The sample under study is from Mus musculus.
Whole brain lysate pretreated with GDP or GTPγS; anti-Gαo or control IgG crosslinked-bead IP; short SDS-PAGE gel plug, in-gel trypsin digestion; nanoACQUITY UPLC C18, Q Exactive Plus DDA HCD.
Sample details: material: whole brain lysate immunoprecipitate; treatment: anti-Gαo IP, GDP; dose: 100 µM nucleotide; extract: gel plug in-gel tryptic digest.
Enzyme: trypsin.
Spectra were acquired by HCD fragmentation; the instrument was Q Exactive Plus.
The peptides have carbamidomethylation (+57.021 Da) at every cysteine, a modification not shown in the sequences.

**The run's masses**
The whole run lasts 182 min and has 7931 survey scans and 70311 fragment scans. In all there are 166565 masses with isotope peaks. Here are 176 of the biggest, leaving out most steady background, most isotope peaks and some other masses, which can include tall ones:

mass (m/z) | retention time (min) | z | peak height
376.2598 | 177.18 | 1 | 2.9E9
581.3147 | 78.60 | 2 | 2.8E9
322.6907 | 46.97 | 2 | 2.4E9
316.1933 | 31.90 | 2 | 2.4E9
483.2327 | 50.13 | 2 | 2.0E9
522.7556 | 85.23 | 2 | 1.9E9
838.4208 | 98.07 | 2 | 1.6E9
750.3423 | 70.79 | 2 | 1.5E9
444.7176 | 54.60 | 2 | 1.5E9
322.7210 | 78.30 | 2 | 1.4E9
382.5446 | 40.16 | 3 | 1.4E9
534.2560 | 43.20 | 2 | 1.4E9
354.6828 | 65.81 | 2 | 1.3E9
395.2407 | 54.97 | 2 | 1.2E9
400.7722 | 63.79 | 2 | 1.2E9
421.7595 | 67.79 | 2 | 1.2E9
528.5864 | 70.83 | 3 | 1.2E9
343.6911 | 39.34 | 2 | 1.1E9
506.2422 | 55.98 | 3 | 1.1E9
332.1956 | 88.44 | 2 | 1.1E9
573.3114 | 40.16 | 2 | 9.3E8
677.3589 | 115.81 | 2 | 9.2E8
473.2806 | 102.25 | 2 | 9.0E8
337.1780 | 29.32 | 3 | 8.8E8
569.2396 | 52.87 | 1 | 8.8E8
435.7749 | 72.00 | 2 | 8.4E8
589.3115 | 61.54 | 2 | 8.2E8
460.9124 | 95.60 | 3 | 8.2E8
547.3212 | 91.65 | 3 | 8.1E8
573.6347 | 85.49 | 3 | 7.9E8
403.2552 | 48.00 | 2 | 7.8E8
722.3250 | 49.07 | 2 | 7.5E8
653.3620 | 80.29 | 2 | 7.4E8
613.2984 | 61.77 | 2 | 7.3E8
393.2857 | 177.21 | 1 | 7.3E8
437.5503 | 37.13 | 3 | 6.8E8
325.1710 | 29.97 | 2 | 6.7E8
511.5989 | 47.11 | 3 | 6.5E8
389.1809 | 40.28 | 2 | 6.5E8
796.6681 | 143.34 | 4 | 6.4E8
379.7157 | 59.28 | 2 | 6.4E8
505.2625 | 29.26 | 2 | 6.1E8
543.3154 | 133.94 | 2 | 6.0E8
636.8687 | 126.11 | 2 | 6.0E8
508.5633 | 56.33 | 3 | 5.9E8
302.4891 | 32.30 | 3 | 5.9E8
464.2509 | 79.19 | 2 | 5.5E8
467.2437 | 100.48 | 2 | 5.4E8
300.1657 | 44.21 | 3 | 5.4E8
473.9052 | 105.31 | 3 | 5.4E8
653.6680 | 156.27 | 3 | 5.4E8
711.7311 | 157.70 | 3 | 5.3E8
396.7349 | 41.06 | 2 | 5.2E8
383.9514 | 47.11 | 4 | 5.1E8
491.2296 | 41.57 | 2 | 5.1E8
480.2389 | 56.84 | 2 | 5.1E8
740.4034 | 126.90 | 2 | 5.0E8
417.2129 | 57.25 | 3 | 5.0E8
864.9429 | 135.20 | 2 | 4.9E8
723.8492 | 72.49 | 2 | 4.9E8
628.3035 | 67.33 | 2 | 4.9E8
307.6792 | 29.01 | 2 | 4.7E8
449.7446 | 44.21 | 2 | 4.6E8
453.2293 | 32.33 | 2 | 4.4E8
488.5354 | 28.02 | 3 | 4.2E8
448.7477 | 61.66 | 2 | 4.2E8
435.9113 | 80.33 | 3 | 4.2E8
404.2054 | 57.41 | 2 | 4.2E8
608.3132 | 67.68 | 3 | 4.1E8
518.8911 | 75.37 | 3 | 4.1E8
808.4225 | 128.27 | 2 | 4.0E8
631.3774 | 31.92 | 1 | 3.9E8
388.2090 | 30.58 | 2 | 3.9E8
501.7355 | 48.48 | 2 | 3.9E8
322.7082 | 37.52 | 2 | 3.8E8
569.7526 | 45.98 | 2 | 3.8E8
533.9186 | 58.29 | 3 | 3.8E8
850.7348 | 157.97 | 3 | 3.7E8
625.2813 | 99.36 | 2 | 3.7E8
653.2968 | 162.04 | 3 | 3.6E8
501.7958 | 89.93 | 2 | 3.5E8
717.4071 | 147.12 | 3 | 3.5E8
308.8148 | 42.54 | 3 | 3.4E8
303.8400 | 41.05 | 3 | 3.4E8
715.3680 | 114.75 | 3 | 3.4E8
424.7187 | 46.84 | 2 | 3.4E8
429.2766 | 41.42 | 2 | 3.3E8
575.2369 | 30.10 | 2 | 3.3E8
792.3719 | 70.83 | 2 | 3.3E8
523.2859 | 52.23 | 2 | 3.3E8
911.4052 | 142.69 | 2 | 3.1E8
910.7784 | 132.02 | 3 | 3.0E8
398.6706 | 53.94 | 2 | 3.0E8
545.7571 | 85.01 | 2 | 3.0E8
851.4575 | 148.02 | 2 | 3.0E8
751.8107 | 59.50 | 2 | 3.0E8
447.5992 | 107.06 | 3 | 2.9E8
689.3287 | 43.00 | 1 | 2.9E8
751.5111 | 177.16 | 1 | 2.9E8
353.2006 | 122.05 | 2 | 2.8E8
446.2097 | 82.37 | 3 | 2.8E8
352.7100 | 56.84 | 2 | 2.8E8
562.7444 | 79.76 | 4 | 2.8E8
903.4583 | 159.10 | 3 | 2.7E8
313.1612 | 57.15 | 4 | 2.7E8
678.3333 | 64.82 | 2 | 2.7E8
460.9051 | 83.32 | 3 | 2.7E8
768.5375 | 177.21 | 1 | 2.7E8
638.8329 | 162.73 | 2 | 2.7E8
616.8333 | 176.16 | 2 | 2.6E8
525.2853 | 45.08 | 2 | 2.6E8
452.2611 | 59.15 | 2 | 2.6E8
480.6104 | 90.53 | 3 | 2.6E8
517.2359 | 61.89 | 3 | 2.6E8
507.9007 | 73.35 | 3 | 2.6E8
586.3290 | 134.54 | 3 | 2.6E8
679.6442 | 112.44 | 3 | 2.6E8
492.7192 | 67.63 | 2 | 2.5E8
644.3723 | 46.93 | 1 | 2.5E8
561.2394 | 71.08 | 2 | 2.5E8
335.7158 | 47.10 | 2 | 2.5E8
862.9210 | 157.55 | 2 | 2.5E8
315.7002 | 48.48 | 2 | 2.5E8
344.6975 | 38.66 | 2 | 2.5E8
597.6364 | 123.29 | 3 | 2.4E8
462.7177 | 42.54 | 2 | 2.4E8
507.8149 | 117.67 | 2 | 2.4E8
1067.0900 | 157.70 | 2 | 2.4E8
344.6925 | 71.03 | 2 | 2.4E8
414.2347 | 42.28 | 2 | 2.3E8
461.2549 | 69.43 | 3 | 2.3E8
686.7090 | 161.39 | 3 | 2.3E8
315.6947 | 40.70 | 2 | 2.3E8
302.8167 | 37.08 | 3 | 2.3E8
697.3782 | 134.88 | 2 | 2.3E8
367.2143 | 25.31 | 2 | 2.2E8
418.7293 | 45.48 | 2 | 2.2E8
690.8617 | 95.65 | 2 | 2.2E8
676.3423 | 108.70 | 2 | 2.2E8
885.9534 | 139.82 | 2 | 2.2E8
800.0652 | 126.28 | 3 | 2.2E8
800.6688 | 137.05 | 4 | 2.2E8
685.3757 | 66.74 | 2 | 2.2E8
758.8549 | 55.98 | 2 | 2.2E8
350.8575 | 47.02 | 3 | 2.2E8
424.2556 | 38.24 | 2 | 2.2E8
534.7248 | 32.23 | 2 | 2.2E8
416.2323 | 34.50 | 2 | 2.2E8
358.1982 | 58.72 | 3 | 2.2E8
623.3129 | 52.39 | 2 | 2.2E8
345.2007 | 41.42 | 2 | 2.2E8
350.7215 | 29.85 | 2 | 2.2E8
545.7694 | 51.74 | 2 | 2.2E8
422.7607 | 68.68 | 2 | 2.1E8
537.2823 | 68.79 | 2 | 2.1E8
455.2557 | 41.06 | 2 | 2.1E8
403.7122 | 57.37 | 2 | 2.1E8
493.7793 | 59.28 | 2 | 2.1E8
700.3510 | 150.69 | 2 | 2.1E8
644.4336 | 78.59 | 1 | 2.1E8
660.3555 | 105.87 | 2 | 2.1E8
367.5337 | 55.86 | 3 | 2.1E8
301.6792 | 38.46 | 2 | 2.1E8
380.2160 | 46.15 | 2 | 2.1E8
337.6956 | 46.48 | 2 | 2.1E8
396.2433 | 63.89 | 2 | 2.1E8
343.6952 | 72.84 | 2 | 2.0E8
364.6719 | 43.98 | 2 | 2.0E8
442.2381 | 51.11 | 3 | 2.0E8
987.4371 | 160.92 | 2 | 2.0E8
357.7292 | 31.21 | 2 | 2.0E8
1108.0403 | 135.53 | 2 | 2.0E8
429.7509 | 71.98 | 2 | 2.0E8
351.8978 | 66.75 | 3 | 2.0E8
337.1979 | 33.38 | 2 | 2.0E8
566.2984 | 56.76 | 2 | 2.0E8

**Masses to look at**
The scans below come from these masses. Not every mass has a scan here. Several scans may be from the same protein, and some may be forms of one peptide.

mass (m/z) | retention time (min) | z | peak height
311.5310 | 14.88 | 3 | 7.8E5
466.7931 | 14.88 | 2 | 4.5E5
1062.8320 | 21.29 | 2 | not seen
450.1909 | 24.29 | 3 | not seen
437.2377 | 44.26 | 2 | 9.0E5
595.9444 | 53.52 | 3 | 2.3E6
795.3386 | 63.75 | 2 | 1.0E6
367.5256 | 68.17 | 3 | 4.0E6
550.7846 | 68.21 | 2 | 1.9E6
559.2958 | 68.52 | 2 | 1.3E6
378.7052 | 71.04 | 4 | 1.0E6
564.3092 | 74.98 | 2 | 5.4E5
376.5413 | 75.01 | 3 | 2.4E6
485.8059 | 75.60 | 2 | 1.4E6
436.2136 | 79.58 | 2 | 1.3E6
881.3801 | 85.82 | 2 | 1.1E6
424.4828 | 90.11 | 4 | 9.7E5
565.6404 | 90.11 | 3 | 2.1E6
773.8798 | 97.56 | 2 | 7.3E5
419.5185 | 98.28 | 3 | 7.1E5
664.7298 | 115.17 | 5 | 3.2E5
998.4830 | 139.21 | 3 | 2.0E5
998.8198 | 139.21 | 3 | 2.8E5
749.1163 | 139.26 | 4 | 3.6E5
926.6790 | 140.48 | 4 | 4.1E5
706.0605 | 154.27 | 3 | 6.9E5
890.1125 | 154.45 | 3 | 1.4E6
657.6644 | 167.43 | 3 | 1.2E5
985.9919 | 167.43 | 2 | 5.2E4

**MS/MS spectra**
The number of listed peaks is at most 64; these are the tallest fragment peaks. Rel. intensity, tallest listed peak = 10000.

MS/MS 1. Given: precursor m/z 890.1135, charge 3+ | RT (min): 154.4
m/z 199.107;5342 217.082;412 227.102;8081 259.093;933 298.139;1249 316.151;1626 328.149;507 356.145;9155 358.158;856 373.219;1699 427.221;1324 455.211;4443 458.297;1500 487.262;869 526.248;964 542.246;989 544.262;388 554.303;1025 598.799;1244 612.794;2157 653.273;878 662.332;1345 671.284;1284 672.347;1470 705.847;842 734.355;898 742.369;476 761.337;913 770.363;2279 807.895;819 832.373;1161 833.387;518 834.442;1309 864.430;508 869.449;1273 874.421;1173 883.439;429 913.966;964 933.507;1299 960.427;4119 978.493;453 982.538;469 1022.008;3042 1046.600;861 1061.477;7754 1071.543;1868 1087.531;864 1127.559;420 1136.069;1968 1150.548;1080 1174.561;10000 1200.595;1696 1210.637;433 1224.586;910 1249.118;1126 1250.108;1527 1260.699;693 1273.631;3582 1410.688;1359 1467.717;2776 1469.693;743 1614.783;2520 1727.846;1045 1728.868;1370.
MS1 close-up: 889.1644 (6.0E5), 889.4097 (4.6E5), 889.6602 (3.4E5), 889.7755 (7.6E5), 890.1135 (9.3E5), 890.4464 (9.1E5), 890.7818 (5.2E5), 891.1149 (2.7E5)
Best match: unassigned

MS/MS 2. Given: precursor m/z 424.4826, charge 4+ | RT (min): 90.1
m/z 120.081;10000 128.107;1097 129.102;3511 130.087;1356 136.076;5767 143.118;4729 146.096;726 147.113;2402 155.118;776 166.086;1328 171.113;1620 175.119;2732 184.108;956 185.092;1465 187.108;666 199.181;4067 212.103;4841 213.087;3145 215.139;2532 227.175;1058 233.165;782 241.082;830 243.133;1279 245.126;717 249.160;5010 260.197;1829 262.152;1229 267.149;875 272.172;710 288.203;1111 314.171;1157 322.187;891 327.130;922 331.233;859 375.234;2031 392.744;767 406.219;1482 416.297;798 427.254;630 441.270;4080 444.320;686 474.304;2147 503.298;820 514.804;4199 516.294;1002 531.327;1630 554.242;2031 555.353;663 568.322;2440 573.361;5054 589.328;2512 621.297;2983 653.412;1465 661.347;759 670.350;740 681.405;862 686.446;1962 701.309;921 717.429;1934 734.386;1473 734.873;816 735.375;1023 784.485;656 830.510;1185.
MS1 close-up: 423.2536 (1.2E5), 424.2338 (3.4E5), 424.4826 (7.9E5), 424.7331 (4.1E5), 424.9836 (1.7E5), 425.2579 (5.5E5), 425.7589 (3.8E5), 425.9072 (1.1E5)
Best match: ILEEENHIKDVLSR (confident, 99%)
Interpreted peaks:
175.119 → y1
199.181 → a2
227.175 → b2
245.126 → y2-NH3
262.152 → y2
375.234 → y3
474.304 → y4
589.328 → y5
661.347 → y11-H2O(2+)
670.350 → y11(2+)
717.429 → y6
734.873 → y12(2+)
735.375 → y12(2+) iso1
830.510 → y7

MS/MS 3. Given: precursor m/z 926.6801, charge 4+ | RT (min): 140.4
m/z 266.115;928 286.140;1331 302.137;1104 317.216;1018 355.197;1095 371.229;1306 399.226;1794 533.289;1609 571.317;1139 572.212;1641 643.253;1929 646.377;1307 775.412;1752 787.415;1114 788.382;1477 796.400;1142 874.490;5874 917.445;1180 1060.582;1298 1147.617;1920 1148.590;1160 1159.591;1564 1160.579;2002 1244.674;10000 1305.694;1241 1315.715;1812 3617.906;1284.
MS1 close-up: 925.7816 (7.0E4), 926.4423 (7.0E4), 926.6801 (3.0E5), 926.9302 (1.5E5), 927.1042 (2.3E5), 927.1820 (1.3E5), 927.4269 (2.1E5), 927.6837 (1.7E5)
Best match: KTADHTAAPTADGDDEEMMATEVAPSSVVELTDLGK with an M+1 precursor (fairly confident, 90%)
Interpreted peaks:
286.140 → int. DLG
302.137 → int. ATE
317.216 → y3
355.197 → int. VAPS
533.289 → y5
646.377 → y6
775.412 → y7
796.400 → b8
874.490 → y8
1060.582 → y10
1147.617 → y11
1244.674 → y12
1315.715 → y13

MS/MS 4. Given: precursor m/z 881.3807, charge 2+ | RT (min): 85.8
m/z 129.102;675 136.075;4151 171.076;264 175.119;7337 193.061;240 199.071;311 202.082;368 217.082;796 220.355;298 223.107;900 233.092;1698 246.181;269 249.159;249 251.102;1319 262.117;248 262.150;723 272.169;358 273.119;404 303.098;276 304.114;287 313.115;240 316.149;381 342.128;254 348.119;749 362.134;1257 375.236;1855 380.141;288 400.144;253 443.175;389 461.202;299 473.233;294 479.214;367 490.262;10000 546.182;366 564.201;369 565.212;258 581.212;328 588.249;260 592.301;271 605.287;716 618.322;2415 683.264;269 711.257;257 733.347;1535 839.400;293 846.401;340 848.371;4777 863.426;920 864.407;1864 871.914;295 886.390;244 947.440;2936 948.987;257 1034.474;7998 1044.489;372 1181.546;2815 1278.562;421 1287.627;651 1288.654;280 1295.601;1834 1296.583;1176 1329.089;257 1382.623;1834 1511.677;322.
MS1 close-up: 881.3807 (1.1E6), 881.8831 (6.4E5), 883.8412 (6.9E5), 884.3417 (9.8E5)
Best match: YSESNFSVDDQDLSR (confident, 99%)
Interpreted peaks:
136.075 → imm Y
175.119 → y1
199.071 → int. SE-H2O
202.082 → int. SN
217.082 → int. SE
223.107 → a2
233.092 → b2-H2O
251.102 → b2
262.117 → int. NF
262.150 → y2
304.114 → int. SES
316.149 → int. DLS
362.134 → b3-H2O
375.236 → y3
380.141 → b3
473.233 → y4-NH3
490.262 → y4
564.201 → b5-NH3
581.212 → b5
618.322 → y5
711.257 → b6-NH3
733.347 → y6
848.371 → y7
947.440 → y8
1034.474 → y9
1181.546 → y10
1278.562 → y11-NH3
1295.601 → y11
1382.623 → y12
1511.677 → y13

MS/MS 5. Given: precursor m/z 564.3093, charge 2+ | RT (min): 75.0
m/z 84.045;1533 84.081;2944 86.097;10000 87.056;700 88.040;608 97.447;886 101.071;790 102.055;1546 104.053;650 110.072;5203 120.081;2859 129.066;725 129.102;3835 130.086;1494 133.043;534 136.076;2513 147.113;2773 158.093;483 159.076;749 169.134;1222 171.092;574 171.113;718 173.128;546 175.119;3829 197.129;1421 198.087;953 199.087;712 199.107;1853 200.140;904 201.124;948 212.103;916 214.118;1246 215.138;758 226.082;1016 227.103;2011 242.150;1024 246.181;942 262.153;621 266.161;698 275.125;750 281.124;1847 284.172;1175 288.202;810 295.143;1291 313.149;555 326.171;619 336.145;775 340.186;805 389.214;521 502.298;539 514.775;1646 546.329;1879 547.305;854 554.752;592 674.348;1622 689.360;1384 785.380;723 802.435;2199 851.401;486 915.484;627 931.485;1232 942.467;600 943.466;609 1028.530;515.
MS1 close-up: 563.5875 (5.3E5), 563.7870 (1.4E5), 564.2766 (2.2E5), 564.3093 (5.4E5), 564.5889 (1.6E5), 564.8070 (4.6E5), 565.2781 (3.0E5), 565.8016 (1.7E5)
Best match: VPELYEIHK (confident, 99%)
Interpreted peaks:
84.045 → imm E-H2O
84.081 → imm K-NH3
86.097 → imm L/I
102.055 → imm E
110.072 → imm H
129.102 → y1-H2O
130.086 → y1-NH3
136.076 → imm Y
147.113 → y1
169.134 → a2
197.129 → b2
266.161 → y2-H2O
284.172 → y2
326.171 → b3
340.186 → int. PEL
514.775 → y8(2+)
689.360 → y5
802.435 → y6
931.485 → y7
1028.530 → y8

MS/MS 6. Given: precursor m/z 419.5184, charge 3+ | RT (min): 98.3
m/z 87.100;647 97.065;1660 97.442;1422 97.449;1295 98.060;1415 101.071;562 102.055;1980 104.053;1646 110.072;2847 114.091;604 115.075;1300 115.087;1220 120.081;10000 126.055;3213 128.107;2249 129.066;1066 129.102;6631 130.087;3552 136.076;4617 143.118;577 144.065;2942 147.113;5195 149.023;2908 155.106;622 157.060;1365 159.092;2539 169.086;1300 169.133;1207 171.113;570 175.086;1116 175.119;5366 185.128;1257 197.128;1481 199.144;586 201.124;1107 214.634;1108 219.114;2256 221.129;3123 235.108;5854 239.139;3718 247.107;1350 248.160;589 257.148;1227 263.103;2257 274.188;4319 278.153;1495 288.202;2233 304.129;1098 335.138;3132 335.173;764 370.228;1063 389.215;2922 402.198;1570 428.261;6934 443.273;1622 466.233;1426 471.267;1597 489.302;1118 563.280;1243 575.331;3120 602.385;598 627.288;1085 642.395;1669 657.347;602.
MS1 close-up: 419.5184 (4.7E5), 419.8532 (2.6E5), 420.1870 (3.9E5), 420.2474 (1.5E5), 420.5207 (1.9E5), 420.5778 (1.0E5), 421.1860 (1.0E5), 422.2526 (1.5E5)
Best match: unknown

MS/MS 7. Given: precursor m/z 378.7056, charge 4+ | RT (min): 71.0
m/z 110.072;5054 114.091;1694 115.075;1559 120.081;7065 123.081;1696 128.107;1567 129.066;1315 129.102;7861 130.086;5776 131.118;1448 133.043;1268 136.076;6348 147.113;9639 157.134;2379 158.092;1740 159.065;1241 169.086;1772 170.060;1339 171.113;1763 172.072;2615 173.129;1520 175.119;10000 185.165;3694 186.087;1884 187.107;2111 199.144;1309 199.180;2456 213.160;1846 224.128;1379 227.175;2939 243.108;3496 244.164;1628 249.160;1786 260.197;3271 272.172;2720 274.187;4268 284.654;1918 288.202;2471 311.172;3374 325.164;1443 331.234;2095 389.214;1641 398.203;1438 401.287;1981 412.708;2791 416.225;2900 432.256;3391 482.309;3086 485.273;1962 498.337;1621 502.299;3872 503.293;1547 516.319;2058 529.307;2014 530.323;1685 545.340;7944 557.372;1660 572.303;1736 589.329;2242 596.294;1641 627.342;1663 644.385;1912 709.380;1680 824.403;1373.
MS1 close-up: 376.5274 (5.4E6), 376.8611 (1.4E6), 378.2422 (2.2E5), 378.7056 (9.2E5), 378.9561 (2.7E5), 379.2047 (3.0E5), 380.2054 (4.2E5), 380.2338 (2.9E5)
Best match: GKHCILDVSGNAIK (confident, 99%)
Interpreted peaks:
110.072 → imm H
129.102 → y1-H2O
130.086 → y1-NH3
133.043 → imm C(cam)
147.113 → y1
243.108 → int. GNA
260.197 → y2
331.234 → y3
412.708 → b7(2+)
485.273 → y5-NH3
502.299 → y5
572.303 → y6-NH3
589.329 → y6
596.294 → b5
709.380 → b6
824.403 → b7

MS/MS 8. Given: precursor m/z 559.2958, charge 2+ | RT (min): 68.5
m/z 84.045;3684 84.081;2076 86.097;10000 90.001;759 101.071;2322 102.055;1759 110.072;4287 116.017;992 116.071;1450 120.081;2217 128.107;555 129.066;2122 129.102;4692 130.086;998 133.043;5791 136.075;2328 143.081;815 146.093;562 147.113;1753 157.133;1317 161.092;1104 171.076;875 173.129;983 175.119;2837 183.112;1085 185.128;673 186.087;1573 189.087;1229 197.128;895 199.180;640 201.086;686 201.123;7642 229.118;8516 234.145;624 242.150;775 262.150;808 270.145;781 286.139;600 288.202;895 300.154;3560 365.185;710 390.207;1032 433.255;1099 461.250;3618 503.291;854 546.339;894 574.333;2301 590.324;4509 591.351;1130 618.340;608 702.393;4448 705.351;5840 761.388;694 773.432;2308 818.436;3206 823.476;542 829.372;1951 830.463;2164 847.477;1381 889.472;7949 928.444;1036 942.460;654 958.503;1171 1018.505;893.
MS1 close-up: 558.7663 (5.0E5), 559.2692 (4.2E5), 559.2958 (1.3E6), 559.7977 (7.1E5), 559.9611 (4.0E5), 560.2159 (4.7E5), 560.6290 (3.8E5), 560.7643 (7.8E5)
Best match: VEALDSLQSR (confident, 99%)
Interpreted peaks:
84.045 → imm E-H2O
86.097 → imm L/I
101.071 → imm Q
102.055 → imm E
157.133 → int. AL-CO
175.119 → y1
185.128 → int. AL
201.086 → int. EA
201.123 → a2
229.118 → b2
242.150 → int. LQ
262.150 → y2
300.154 → b3
390.207 → y3
503.291 → y4
590.324 → y5
705.351 → y6
818.436 → y7
889.472 → y8
1018.505 → y9

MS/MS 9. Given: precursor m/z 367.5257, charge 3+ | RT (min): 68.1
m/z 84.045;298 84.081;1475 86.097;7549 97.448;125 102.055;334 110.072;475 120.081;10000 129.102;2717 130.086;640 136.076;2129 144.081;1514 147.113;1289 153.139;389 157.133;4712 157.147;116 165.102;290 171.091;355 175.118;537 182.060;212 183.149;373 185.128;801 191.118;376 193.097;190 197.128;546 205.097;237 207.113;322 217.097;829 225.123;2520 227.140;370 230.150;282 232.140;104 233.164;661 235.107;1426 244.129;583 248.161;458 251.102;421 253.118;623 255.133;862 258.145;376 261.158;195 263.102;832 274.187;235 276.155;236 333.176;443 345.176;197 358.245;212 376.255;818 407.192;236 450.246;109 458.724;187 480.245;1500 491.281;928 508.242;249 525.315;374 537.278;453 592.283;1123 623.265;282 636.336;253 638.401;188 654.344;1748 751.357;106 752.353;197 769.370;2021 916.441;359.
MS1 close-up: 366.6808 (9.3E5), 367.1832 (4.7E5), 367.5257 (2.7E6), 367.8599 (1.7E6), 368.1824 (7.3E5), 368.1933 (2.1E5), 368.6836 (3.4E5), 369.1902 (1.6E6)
Best match: ALFDYDKTK (confident, 99%)
Interpreted peaks:
84.081 → imm K-NH3
86.097 → imm L/I
120.081 → imm F
129.102 → y1-H2O
130.086 → y1-NH3
136.076 → imm Y
147.113 → y1
157.133 → a2
185.128 → b2
230.150 → y2-H2O
233.164 → int. LF-CO
235.107 → int. FD-CO
244.129 → int. DK
248.161 → y2
261.158 → int. LF
263.102 → int. FD
345.176 → int. DKT
358.245 → y3-H2O
376.255 → y3
407.192 → int. YDK
458.724 → y7(2+)
491.281 → y4
508.242 → int. YDKT
636.336 → y5-H2O
654.344 → y5
751.357 → y6-H2O
769.370 → y6
916.441 → y7

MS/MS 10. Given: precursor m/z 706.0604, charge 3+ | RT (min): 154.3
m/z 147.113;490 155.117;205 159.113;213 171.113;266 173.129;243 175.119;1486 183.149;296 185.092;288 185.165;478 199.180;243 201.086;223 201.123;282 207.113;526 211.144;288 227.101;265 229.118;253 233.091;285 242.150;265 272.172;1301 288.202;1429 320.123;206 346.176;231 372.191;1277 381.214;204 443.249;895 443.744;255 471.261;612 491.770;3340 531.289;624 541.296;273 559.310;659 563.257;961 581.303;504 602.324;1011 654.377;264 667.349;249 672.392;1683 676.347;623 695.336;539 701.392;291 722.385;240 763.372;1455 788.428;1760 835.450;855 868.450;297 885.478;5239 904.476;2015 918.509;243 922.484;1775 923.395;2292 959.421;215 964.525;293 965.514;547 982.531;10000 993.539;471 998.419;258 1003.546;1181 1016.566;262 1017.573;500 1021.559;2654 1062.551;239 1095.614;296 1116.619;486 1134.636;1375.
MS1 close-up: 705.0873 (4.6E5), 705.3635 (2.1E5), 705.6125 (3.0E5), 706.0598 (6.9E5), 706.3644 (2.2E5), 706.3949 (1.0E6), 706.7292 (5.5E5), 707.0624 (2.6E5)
Best match: KTDTLLYSVLPPSVANELR (confident, 99%)
Interpreted peaks:
171.113 → int. VA
175.119 → y1
183.149 → int. LP-CO
185.092 → int. PS
211.144 → int. LP
288.202 → y2
381.214 → int. PPSV
443.249 → y8(2+)
491.770 → y9(2+)
531.289 → y4
541.296 → b5-H2O
559.310 → b5
602.324 → y5
654.377 → b6-H2O
672.392 → b6
701.392 → y6
788.428 → y7
835.450 → b7
868.450 → y8-NH3
885.478 → y8
904.476 → b8-H2O
922.484 → b8
964.525 → y9-H2O
965.514 → y9-NH3
982.531 → y9
1003.546 → b9-H2O
1021.559 → b9
1095.614 → y10
1116.619 → b10-H2O
1134.636 → b10

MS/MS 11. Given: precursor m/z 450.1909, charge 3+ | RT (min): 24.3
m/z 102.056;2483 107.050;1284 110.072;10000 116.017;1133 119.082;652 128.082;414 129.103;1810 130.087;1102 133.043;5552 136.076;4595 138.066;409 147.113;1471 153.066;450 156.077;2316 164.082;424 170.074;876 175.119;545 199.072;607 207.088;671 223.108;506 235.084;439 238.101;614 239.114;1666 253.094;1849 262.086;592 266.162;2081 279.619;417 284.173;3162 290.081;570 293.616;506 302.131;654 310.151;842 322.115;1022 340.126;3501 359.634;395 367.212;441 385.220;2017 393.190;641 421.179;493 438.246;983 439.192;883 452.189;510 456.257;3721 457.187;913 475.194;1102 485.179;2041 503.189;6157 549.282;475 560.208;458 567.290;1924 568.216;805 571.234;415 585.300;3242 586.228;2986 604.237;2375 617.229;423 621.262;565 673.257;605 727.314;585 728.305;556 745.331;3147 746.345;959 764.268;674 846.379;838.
Best match: EKPTECPDCGR (leaning, 80%)
Interpreted peaks:
102.056 → a1
133.043 → imm C(cam)
175.119 → y1
727.314 → b6-H2O
728.305 → b6-NH3
745.331 → b6
764.268 → y6

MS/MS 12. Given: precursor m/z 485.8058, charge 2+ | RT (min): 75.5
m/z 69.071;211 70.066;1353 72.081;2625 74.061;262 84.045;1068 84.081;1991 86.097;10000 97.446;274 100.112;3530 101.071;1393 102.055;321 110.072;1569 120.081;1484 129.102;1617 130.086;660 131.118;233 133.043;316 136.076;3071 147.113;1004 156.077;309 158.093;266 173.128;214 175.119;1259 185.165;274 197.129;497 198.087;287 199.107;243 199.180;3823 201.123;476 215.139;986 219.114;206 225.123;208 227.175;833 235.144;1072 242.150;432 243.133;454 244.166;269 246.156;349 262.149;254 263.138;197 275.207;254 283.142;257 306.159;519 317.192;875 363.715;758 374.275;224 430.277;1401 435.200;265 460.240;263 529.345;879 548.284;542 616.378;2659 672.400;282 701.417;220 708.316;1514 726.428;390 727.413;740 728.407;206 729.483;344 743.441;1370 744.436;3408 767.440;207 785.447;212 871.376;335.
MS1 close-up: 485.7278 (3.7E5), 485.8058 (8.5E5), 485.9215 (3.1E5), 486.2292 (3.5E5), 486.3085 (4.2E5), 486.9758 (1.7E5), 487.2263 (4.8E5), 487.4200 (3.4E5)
Best match: LIQSVIAAR (confident, 99%)
Interpreted peaks:
72.081 → imm V
84.045 → imm Q-NH3
86.097 → imm L/I
101.071 → imm Q
158.093 → y1-NH3
175.119 → y1
199.180 → a2
227.175 → b2
242.150 → int. IQ
246.156 → y2
317.192 → y3
363.715 → y7-H2O(2+)
430.277 → y4
529.345 → y5
616.378 → y6
726.428 → y7-H2O
727.413 → y7-NH3
744.436 → y7
Apparently also in the isolation window: VYCLEMR (2+), giving b2 263.138, y2 306.159, y3 435.200, y4 548.284, y5 708.316, y6 871.376

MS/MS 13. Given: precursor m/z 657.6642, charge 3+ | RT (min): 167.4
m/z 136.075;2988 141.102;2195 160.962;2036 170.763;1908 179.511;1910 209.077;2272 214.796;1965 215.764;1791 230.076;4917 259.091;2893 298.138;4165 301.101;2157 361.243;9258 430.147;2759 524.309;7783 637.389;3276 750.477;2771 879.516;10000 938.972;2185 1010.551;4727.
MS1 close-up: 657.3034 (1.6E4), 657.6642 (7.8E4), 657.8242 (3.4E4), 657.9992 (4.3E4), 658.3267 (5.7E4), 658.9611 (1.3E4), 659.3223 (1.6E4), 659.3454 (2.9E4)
Best match: DNPAEYASLMEILYTLK (fairly confident, 90%)
Interpreted peaks:
136.075 → imm Y
230.076 → b2
298.138 → int. PAE
361.243 → y3
524.309 → y4
637.389 → y5
750.477 → y6
879.516 → y7
1010.551 → y8

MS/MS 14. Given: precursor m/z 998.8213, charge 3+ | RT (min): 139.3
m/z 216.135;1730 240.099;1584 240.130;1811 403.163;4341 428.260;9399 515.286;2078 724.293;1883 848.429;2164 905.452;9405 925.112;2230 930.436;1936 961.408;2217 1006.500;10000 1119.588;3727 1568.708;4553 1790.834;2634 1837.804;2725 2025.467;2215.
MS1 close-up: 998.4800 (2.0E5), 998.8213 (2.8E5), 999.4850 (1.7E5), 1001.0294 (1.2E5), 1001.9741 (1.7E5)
Best match: SKEGLLDVEKLECEDELTGAEISCLR with an M+1 precursor (tentative, 60%)
Interpreted peaks:
216.135 → b2
403.163 → int. LEC
515.286 → b5
848.429 → y7
905.452 → y8
1006.500 → y9
1119.588 → y10

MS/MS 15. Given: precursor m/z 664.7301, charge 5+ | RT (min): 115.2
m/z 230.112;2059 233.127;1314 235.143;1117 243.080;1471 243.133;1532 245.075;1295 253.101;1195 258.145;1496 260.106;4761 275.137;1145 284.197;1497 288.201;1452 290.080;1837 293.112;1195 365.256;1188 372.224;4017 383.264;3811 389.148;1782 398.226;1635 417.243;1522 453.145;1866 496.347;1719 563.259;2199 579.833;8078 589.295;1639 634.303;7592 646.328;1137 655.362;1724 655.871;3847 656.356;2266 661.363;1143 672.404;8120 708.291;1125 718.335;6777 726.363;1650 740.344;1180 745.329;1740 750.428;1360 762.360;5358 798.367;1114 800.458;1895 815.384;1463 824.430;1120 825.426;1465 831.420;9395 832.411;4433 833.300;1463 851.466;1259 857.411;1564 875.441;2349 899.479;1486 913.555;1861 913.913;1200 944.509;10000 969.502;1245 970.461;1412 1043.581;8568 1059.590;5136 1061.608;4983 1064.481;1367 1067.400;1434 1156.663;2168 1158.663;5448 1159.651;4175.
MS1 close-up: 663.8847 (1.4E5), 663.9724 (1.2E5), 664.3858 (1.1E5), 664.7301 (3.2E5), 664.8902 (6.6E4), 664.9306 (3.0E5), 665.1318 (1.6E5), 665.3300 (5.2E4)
Best match: VCEYVGTLEHTHFSDGISQPPLTIHQPQK with an M+1 precursor (fairly confident, 90%)
Interpreted peaks:
258.145 → y2-NH3
260.106 → b2
372.224 → y3
389.148 → b3
453.145 → int. CEY
579.833 → y10(2+)
750.428 → y6
851.466 → y7
1061.608 → y9
1158.663 → y10

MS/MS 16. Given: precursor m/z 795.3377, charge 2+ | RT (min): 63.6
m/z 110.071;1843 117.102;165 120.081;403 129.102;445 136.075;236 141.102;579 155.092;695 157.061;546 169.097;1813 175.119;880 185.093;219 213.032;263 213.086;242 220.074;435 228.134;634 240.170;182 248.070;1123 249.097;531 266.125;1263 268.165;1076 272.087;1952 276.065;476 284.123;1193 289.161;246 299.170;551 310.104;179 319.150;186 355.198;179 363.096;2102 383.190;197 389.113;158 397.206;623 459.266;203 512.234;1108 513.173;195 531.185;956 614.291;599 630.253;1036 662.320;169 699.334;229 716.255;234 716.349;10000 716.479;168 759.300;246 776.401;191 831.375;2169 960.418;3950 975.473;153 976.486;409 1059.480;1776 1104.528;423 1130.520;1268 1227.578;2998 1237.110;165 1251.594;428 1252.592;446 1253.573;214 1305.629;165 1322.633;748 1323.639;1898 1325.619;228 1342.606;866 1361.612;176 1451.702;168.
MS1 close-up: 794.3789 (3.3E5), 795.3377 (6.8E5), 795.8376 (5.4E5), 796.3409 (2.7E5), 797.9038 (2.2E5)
Best match: SCDPAVEDPCGLNR (confident, 99%)
Interpreted peaks:
141.102 → int. PA-CO
169.097 → int. PA
175.119 → y1
185.093 → int. DP-CO
213.086 → int. DP
220.074 → a2
228.134 → int. LN
248.070 → b2
268.165 → int. PAV
276.065 → int. CD
284.123 → int. DPA
289.161 → y2
363.096 → b3
383.190 → int. DPAV
397.206 → int. PAVE
459.266 → y4
512.234 → int. PAVED
513.173 → b5-H2O
531.185 → b5
614.291 → y11(2+)
630.253 → b6
716.349 → y6
759.300 → b7
831.375 → y7
960.418 → y8
1059.480 → y9
1130.520 → y10
1227.578 → y11
1342.606 → y12

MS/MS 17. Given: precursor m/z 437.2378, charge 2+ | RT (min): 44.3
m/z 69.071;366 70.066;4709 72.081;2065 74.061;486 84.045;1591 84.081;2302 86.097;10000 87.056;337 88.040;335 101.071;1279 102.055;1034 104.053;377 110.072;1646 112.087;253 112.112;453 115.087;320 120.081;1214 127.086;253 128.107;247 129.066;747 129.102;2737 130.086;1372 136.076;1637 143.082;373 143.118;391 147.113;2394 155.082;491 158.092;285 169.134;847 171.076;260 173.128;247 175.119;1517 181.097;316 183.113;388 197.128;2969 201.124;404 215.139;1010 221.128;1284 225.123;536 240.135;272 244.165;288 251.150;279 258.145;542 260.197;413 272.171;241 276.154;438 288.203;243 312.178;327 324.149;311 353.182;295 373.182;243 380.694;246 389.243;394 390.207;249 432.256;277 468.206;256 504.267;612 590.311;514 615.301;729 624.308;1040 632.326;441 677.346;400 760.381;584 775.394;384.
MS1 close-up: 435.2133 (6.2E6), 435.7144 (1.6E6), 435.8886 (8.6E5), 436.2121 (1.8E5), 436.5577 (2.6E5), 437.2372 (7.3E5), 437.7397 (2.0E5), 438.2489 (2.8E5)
Best match: QLQDLEK (leaning, 75%) or LQQVEEK (doubtful, 10%) or QIQDLEK (doubtful, 5%)
Interpreted peaks (first sequence):
84.045 → imm E-H2O
84.081 → imm K-NH3
86.097 → imm L/I
88.040 → imm D
101.071 → a1
102.055 → imm E
129.102 → y1-H2O
130.086 → y1-NH3
147.113 → y1
225.123 → b2-NH3
258.145 → y2-H2O
276.154 → y2
353.182 → b3-NH3
389.243 → y3
468.206 → b4-NH3
504.267 → y4
615.301 → y5-NH3
632.326 → y5

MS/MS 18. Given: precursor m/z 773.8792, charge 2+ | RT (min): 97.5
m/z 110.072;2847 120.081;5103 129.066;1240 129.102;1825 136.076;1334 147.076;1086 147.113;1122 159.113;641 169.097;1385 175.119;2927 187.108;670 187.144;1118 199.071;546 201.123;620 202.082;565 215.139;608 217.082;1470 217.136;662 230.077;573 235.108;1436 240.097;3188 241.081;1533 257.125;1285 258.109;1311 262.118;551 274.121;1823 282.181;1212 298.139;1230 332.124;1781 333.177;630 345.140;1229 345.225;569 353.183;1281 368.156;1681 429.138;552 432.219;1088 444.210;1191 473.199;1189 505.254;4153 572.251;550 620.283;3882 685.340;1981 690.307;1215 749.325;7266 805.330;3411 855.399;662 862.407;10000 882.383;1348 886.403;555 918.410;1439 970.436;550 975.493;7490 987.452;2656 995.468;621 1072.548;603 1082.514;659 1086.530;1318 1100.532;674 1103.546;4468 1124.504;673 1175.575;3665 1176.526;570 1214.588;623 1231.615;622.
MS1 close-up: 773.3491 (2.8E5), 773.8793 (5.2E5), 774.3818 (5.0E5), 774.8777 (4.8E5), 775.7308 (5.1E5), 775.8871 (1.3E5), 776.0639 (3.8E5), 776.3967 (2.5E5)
Best match: VSEQQLLEDCGIR (confident, 99%)
Interpreted peaks:
159.113 → a2
169.097 → b2-H2O
175.119 → y1
187.108 → b2
199.071 → int. SE-H2O
217.082 → int. SE
240.097 → int. EQ-H2O
257.125 → int. QQ
258.109 → int. EQ
298.139 → b3-H2O
345.140 → int. SEQ
345.225 → y3
444.210 → b4
473.199 → int. SEQQ
505.254 → y4
620.283 → y5
749.325 → y6
862.407 → y7
975.493 → y8
1086.530 → y9-NH3
1103.546 → y9
1214.588 → y10-NH3
1231.615 → y10

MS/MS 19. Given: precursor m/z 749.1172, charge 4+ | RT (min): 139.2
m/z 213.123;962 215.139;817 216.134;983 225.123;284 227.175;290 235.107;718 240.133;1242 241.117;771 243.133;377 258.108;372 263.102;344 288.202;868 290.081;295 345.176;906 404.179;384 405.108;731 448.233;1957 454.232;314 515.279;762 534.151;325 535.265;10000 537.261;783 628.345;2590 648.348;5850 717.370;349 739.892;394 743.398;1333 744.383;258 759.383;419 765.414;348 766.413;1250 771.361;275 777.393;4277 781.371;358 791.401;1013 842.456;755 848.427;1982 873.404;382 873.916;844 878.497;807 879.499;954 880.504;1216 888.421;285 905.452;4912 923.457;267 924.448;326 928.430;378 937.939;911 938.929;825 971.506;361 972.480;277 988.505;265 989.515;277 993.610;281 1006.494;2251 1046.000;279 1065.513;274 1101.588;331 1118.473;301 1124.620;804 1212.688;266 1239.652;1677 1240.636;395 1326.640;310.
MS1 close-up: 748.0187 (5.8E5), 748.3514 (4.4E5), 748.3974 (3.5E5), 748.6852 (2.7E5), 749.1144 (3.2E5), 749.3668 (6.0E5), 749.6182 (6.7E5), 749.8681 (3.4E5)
Best match: SKEGLLDVEKLECEDELTGAEISCLR (confident, 99%)
Interpreted peaks:
215.139 → int. LT
216.134 → b2
225.123 → int. LE-H2O
227.175 → int. LL
243.133 → int. LE
258.108 → int. GAE
288.202 → y2
290.081 → int. EC
345.176 → b3
405.108 → int. CED
448.233 → y3
515.279 → b5
534.151 → int. ECED
535.265 → y4
648.348 → y5
743.398 → b7
759.383 → y6-H2O
777.393 → y6
842.456 → b8
848.427 → y7
873.404 → b15(2+)
888.421 → y8-NH3
905.452 → y8
937.939 → b16(2+)
938.929 → y16-H2O(2+)
971.506 → b9
1006.494 → y9
1101.588 → y10-H2O
1212.688 → b11

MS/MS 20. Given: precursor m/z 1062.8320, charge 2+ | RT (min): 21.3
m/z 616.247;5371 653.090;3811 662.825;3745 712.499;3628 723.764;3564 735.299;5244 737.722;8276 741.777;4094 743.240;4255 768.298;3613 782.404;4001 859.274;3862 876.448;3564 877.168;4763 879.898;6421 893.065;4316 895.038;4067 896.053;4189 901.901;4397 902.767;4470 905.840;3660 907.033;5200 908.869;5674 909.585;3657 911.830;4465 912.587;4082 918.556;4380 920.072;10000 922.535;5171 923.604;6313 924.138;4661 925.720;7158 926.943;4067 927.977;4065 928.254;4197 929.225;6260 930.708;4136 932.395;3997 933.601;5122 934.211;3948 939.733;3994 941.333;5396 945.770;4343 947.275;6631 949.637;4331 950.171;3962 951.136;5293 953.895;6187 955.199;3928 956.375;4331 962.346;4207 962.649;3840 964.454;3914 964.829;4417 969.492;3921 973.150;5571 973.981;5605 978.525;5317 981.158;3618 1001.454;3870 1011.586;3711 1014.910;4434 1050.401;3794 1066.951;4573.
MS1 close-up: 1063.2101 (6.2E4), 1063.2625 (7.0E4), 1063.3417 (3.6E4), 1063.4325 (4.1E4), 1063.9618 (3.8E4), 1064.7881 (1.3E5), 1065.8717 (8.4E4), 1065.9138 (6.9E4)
Best match: no confident match

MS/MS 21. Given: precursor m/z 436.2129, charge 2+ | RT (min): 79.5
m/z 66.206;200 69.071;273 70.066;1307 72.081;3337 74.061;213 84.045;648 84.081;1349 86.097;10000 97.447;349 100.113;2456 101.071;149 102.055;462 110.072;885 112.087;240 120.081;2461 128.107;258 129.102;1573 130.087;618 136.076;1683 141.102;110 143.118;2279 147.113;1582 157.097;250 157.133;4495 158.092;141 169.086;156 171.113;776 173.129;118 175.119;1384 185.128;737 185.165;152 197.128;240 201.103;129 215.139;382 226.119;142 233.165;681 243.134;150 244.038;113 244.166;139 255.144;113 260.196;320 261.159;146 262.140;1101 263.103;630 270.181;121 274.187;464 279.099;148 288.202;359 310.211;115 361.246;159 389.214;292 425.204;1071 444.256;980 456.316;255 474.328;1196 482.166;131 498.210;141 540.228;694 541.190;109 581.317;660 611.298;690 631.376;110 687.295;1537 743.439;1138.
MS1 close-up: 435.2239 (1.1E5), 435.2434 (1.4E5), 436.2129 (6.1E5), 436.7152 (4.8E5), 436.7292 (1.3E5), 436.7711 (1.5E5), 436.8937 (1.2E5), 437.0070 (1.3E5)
Relative to scan 9, the neutral mass is about 229.14 Da lighter. The peaks in common include that scan's b2 and y1. Moved by the same mass: scan 9's y4 to 262.140 (y2 here), y5 to 425.204 (y3 here), y6 to 540.228 (y4 here), y7 to 687.295 (y5 here).
Best match: ALFDYDK (confident, 99%)
Interpreted peaks:
84.081 → imm K-NH3
86.097 → imm L/I
120.081 → imm F
129.102 → y1-H2O
130.087 → y1-NH3
136.076 → imm Y
147.113 → y1
157.133 → a2
185.128 → b2
233.165 → int. LF-CO
261.159 → int. LF
262.140 → y2
263.103 → int. FD
279.099 → int. DY
425.204 → y3
540.228 → y4
541.190 → int. FDYD
687.295 → y5

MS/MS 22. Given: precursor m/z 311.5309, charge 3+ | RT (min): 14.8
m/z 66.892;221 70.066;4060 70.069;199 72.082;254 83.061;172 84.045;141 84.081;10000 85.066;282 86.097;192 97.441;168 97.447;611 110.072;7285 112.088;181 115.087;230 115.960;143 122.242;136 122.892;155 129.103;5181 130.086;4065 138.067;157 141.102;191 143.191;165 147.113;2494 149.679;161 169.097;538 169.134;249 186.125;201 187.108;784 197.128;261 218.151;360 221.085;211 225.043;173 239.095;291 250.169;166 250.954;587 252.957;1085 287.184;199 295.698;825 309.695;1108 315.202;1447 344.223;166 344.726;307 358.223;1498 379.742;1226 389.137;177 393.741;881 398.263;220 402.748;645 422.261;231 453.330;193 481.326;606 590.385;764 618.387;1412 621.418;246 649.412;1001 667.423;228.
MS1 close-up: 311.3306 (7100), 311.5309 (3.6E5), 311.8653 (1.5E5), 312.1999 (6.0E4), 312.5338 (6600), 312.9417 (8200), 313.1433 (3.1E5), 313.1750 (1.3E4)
Best match: HKRPVPAK (confident, 99%)
Interpreted peaks:
70.066 → imm P
72.082 → imm V
84.081 → imm K-NH3
110.072 → imm H
112.088 → imm R-NH3
129.103 → y1-H2O
130.086 → y1-NH3
141.102 → int. PA-CO
147.113 → y1
169.097 → int. PA
169.134 → int. PV-CO
197.128 → int. PV
218.151 → y2
309.695 → b5(2+)
315.202 → y3
358.223 → b6(2+)
393.741 → b7(2+)
398.263 → y7(2+)
422.261 → b3
481.326 → int. KRPV
590.385 → a5
618.387 → b5
667.423 → y6

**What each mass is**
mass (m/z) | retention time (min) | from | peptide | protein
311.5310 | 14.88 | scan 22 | HKRPVPAK | Gucy1b1
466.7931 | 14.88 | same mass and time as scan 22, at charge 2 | HKRPVPAK | Gucy1b1
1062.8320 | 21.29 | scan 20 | unassigned | -
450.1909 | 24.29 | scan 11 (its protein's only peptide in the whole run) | EKPTECPDCGR (uncertain) | Znf536, if the peptide is right (rests on one peptide)
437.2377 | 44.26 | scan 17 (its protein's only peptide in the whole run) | QLQDLEK (I or L uncertain) | Mdn1 (rests on one peptide)
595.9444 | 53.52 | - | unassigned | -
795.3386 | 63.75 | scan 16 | SCDPAVEDPCGLNR | Xpo5
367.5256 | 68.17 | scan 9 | ALFDYDKTK | Dlg1 (or a close relative)
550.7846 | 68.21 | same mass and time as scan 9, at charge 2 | ALFDYDKTK | Dlg1 (or a close relative)
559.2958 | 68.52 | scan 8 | VEALDSLQSR | Mfn2
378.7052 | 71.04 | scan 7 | GKHCILDVSGNAIK | Dlg1 (or a close relative)
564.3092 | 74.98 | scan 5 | VPELYEIHK | Bcr
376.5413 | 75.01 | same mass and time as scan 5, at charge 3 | VPELYEIHK | Bcr
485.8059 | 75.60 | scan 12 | LIQSVIAAR | Sarm1
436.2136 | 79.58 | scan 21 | ALFDYDK | Dlg1 (or a close relative)
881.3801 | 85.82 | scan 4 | YSESNFSVDDQDLSR | Arfgef3
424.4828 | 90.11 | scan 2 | ILEEENHIKDVLSR | Xpo5
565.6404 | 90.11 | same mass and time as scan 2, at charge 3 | ILEEENHIKDVLSR | Xpo5
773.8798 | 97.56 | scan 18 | VSEQQLLEDCGIR | Sarm1
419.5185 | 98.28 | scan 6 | unassigned | -
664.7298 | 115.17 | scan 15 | VCEYVGTLEHTHFSDGISQPPLTIHQPQK with an M+1 precursor | Arfgef3
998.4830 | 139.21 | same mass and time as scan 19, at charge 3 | SKEGLLDVEKLECEDELTGAEISCLR | Gucy1b1
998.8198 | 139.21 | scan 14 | SKEGLLDVEKLECEDELTGAEISCLR with an M+1 precursor (uncertain) | Gucy1b1, if the peptide is right
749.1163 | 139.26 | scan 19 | SKEGLLDVEKLECEDELTGAEISCLR | Gucy1b1
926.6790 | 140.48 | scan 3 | KTADHTAAPTADGDDEEMMATEVAPSSVVELTDLGK with an M+1 precursor | Xpo5
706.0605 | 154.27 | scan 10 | KTDTLLYSVLPPSVANELR | Gucy1b1
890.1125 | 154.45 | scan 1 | unassigned | -
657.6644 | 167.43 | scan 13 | DNPAEYASLMEILYTLK | Cog7
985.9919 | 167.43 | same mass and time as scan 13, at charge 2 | DNPAEYASLMEILYTLK | Cog7

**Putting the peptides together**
- Scans 2, 3 and 16: 3 peptides of Exportin-5 (Xpo5, Q924C1). These scans cover residues 105-118, 705-718 and 981-1016 of its 1204 residues.
- Scans 4 and 15: 2 peptides of Brefeldin A-inhibited guanine nucleotide-exchange protein 3 (Arfgef3, Q3UGY8). These scans cover residues 587-601 and 1013-1041 of its 2170 residues.
- Scans 7, 9 and 21: 3 peptides of Disks large homolog 1 (Dlg1, Q811D0). These scans cover residues 588-596 and 804-817 of its 905 residues. Each could also come from a close relative.
- Scans 10, 19 and 22: 3 peptides of Guanylate cyclase soluble subunit beta-1 (Gucy1b1, O54865). These scans cover residues 280-305 and 389-415 of its 620 residues. Scan 14 may belong here too.
- Scans 12 and 18: 2 peptides of NAD(+) hydrolase SARM1 (Sarm1, Q6PDS3). These scans cover residues 518-530 and 607-615 of its 724 residues.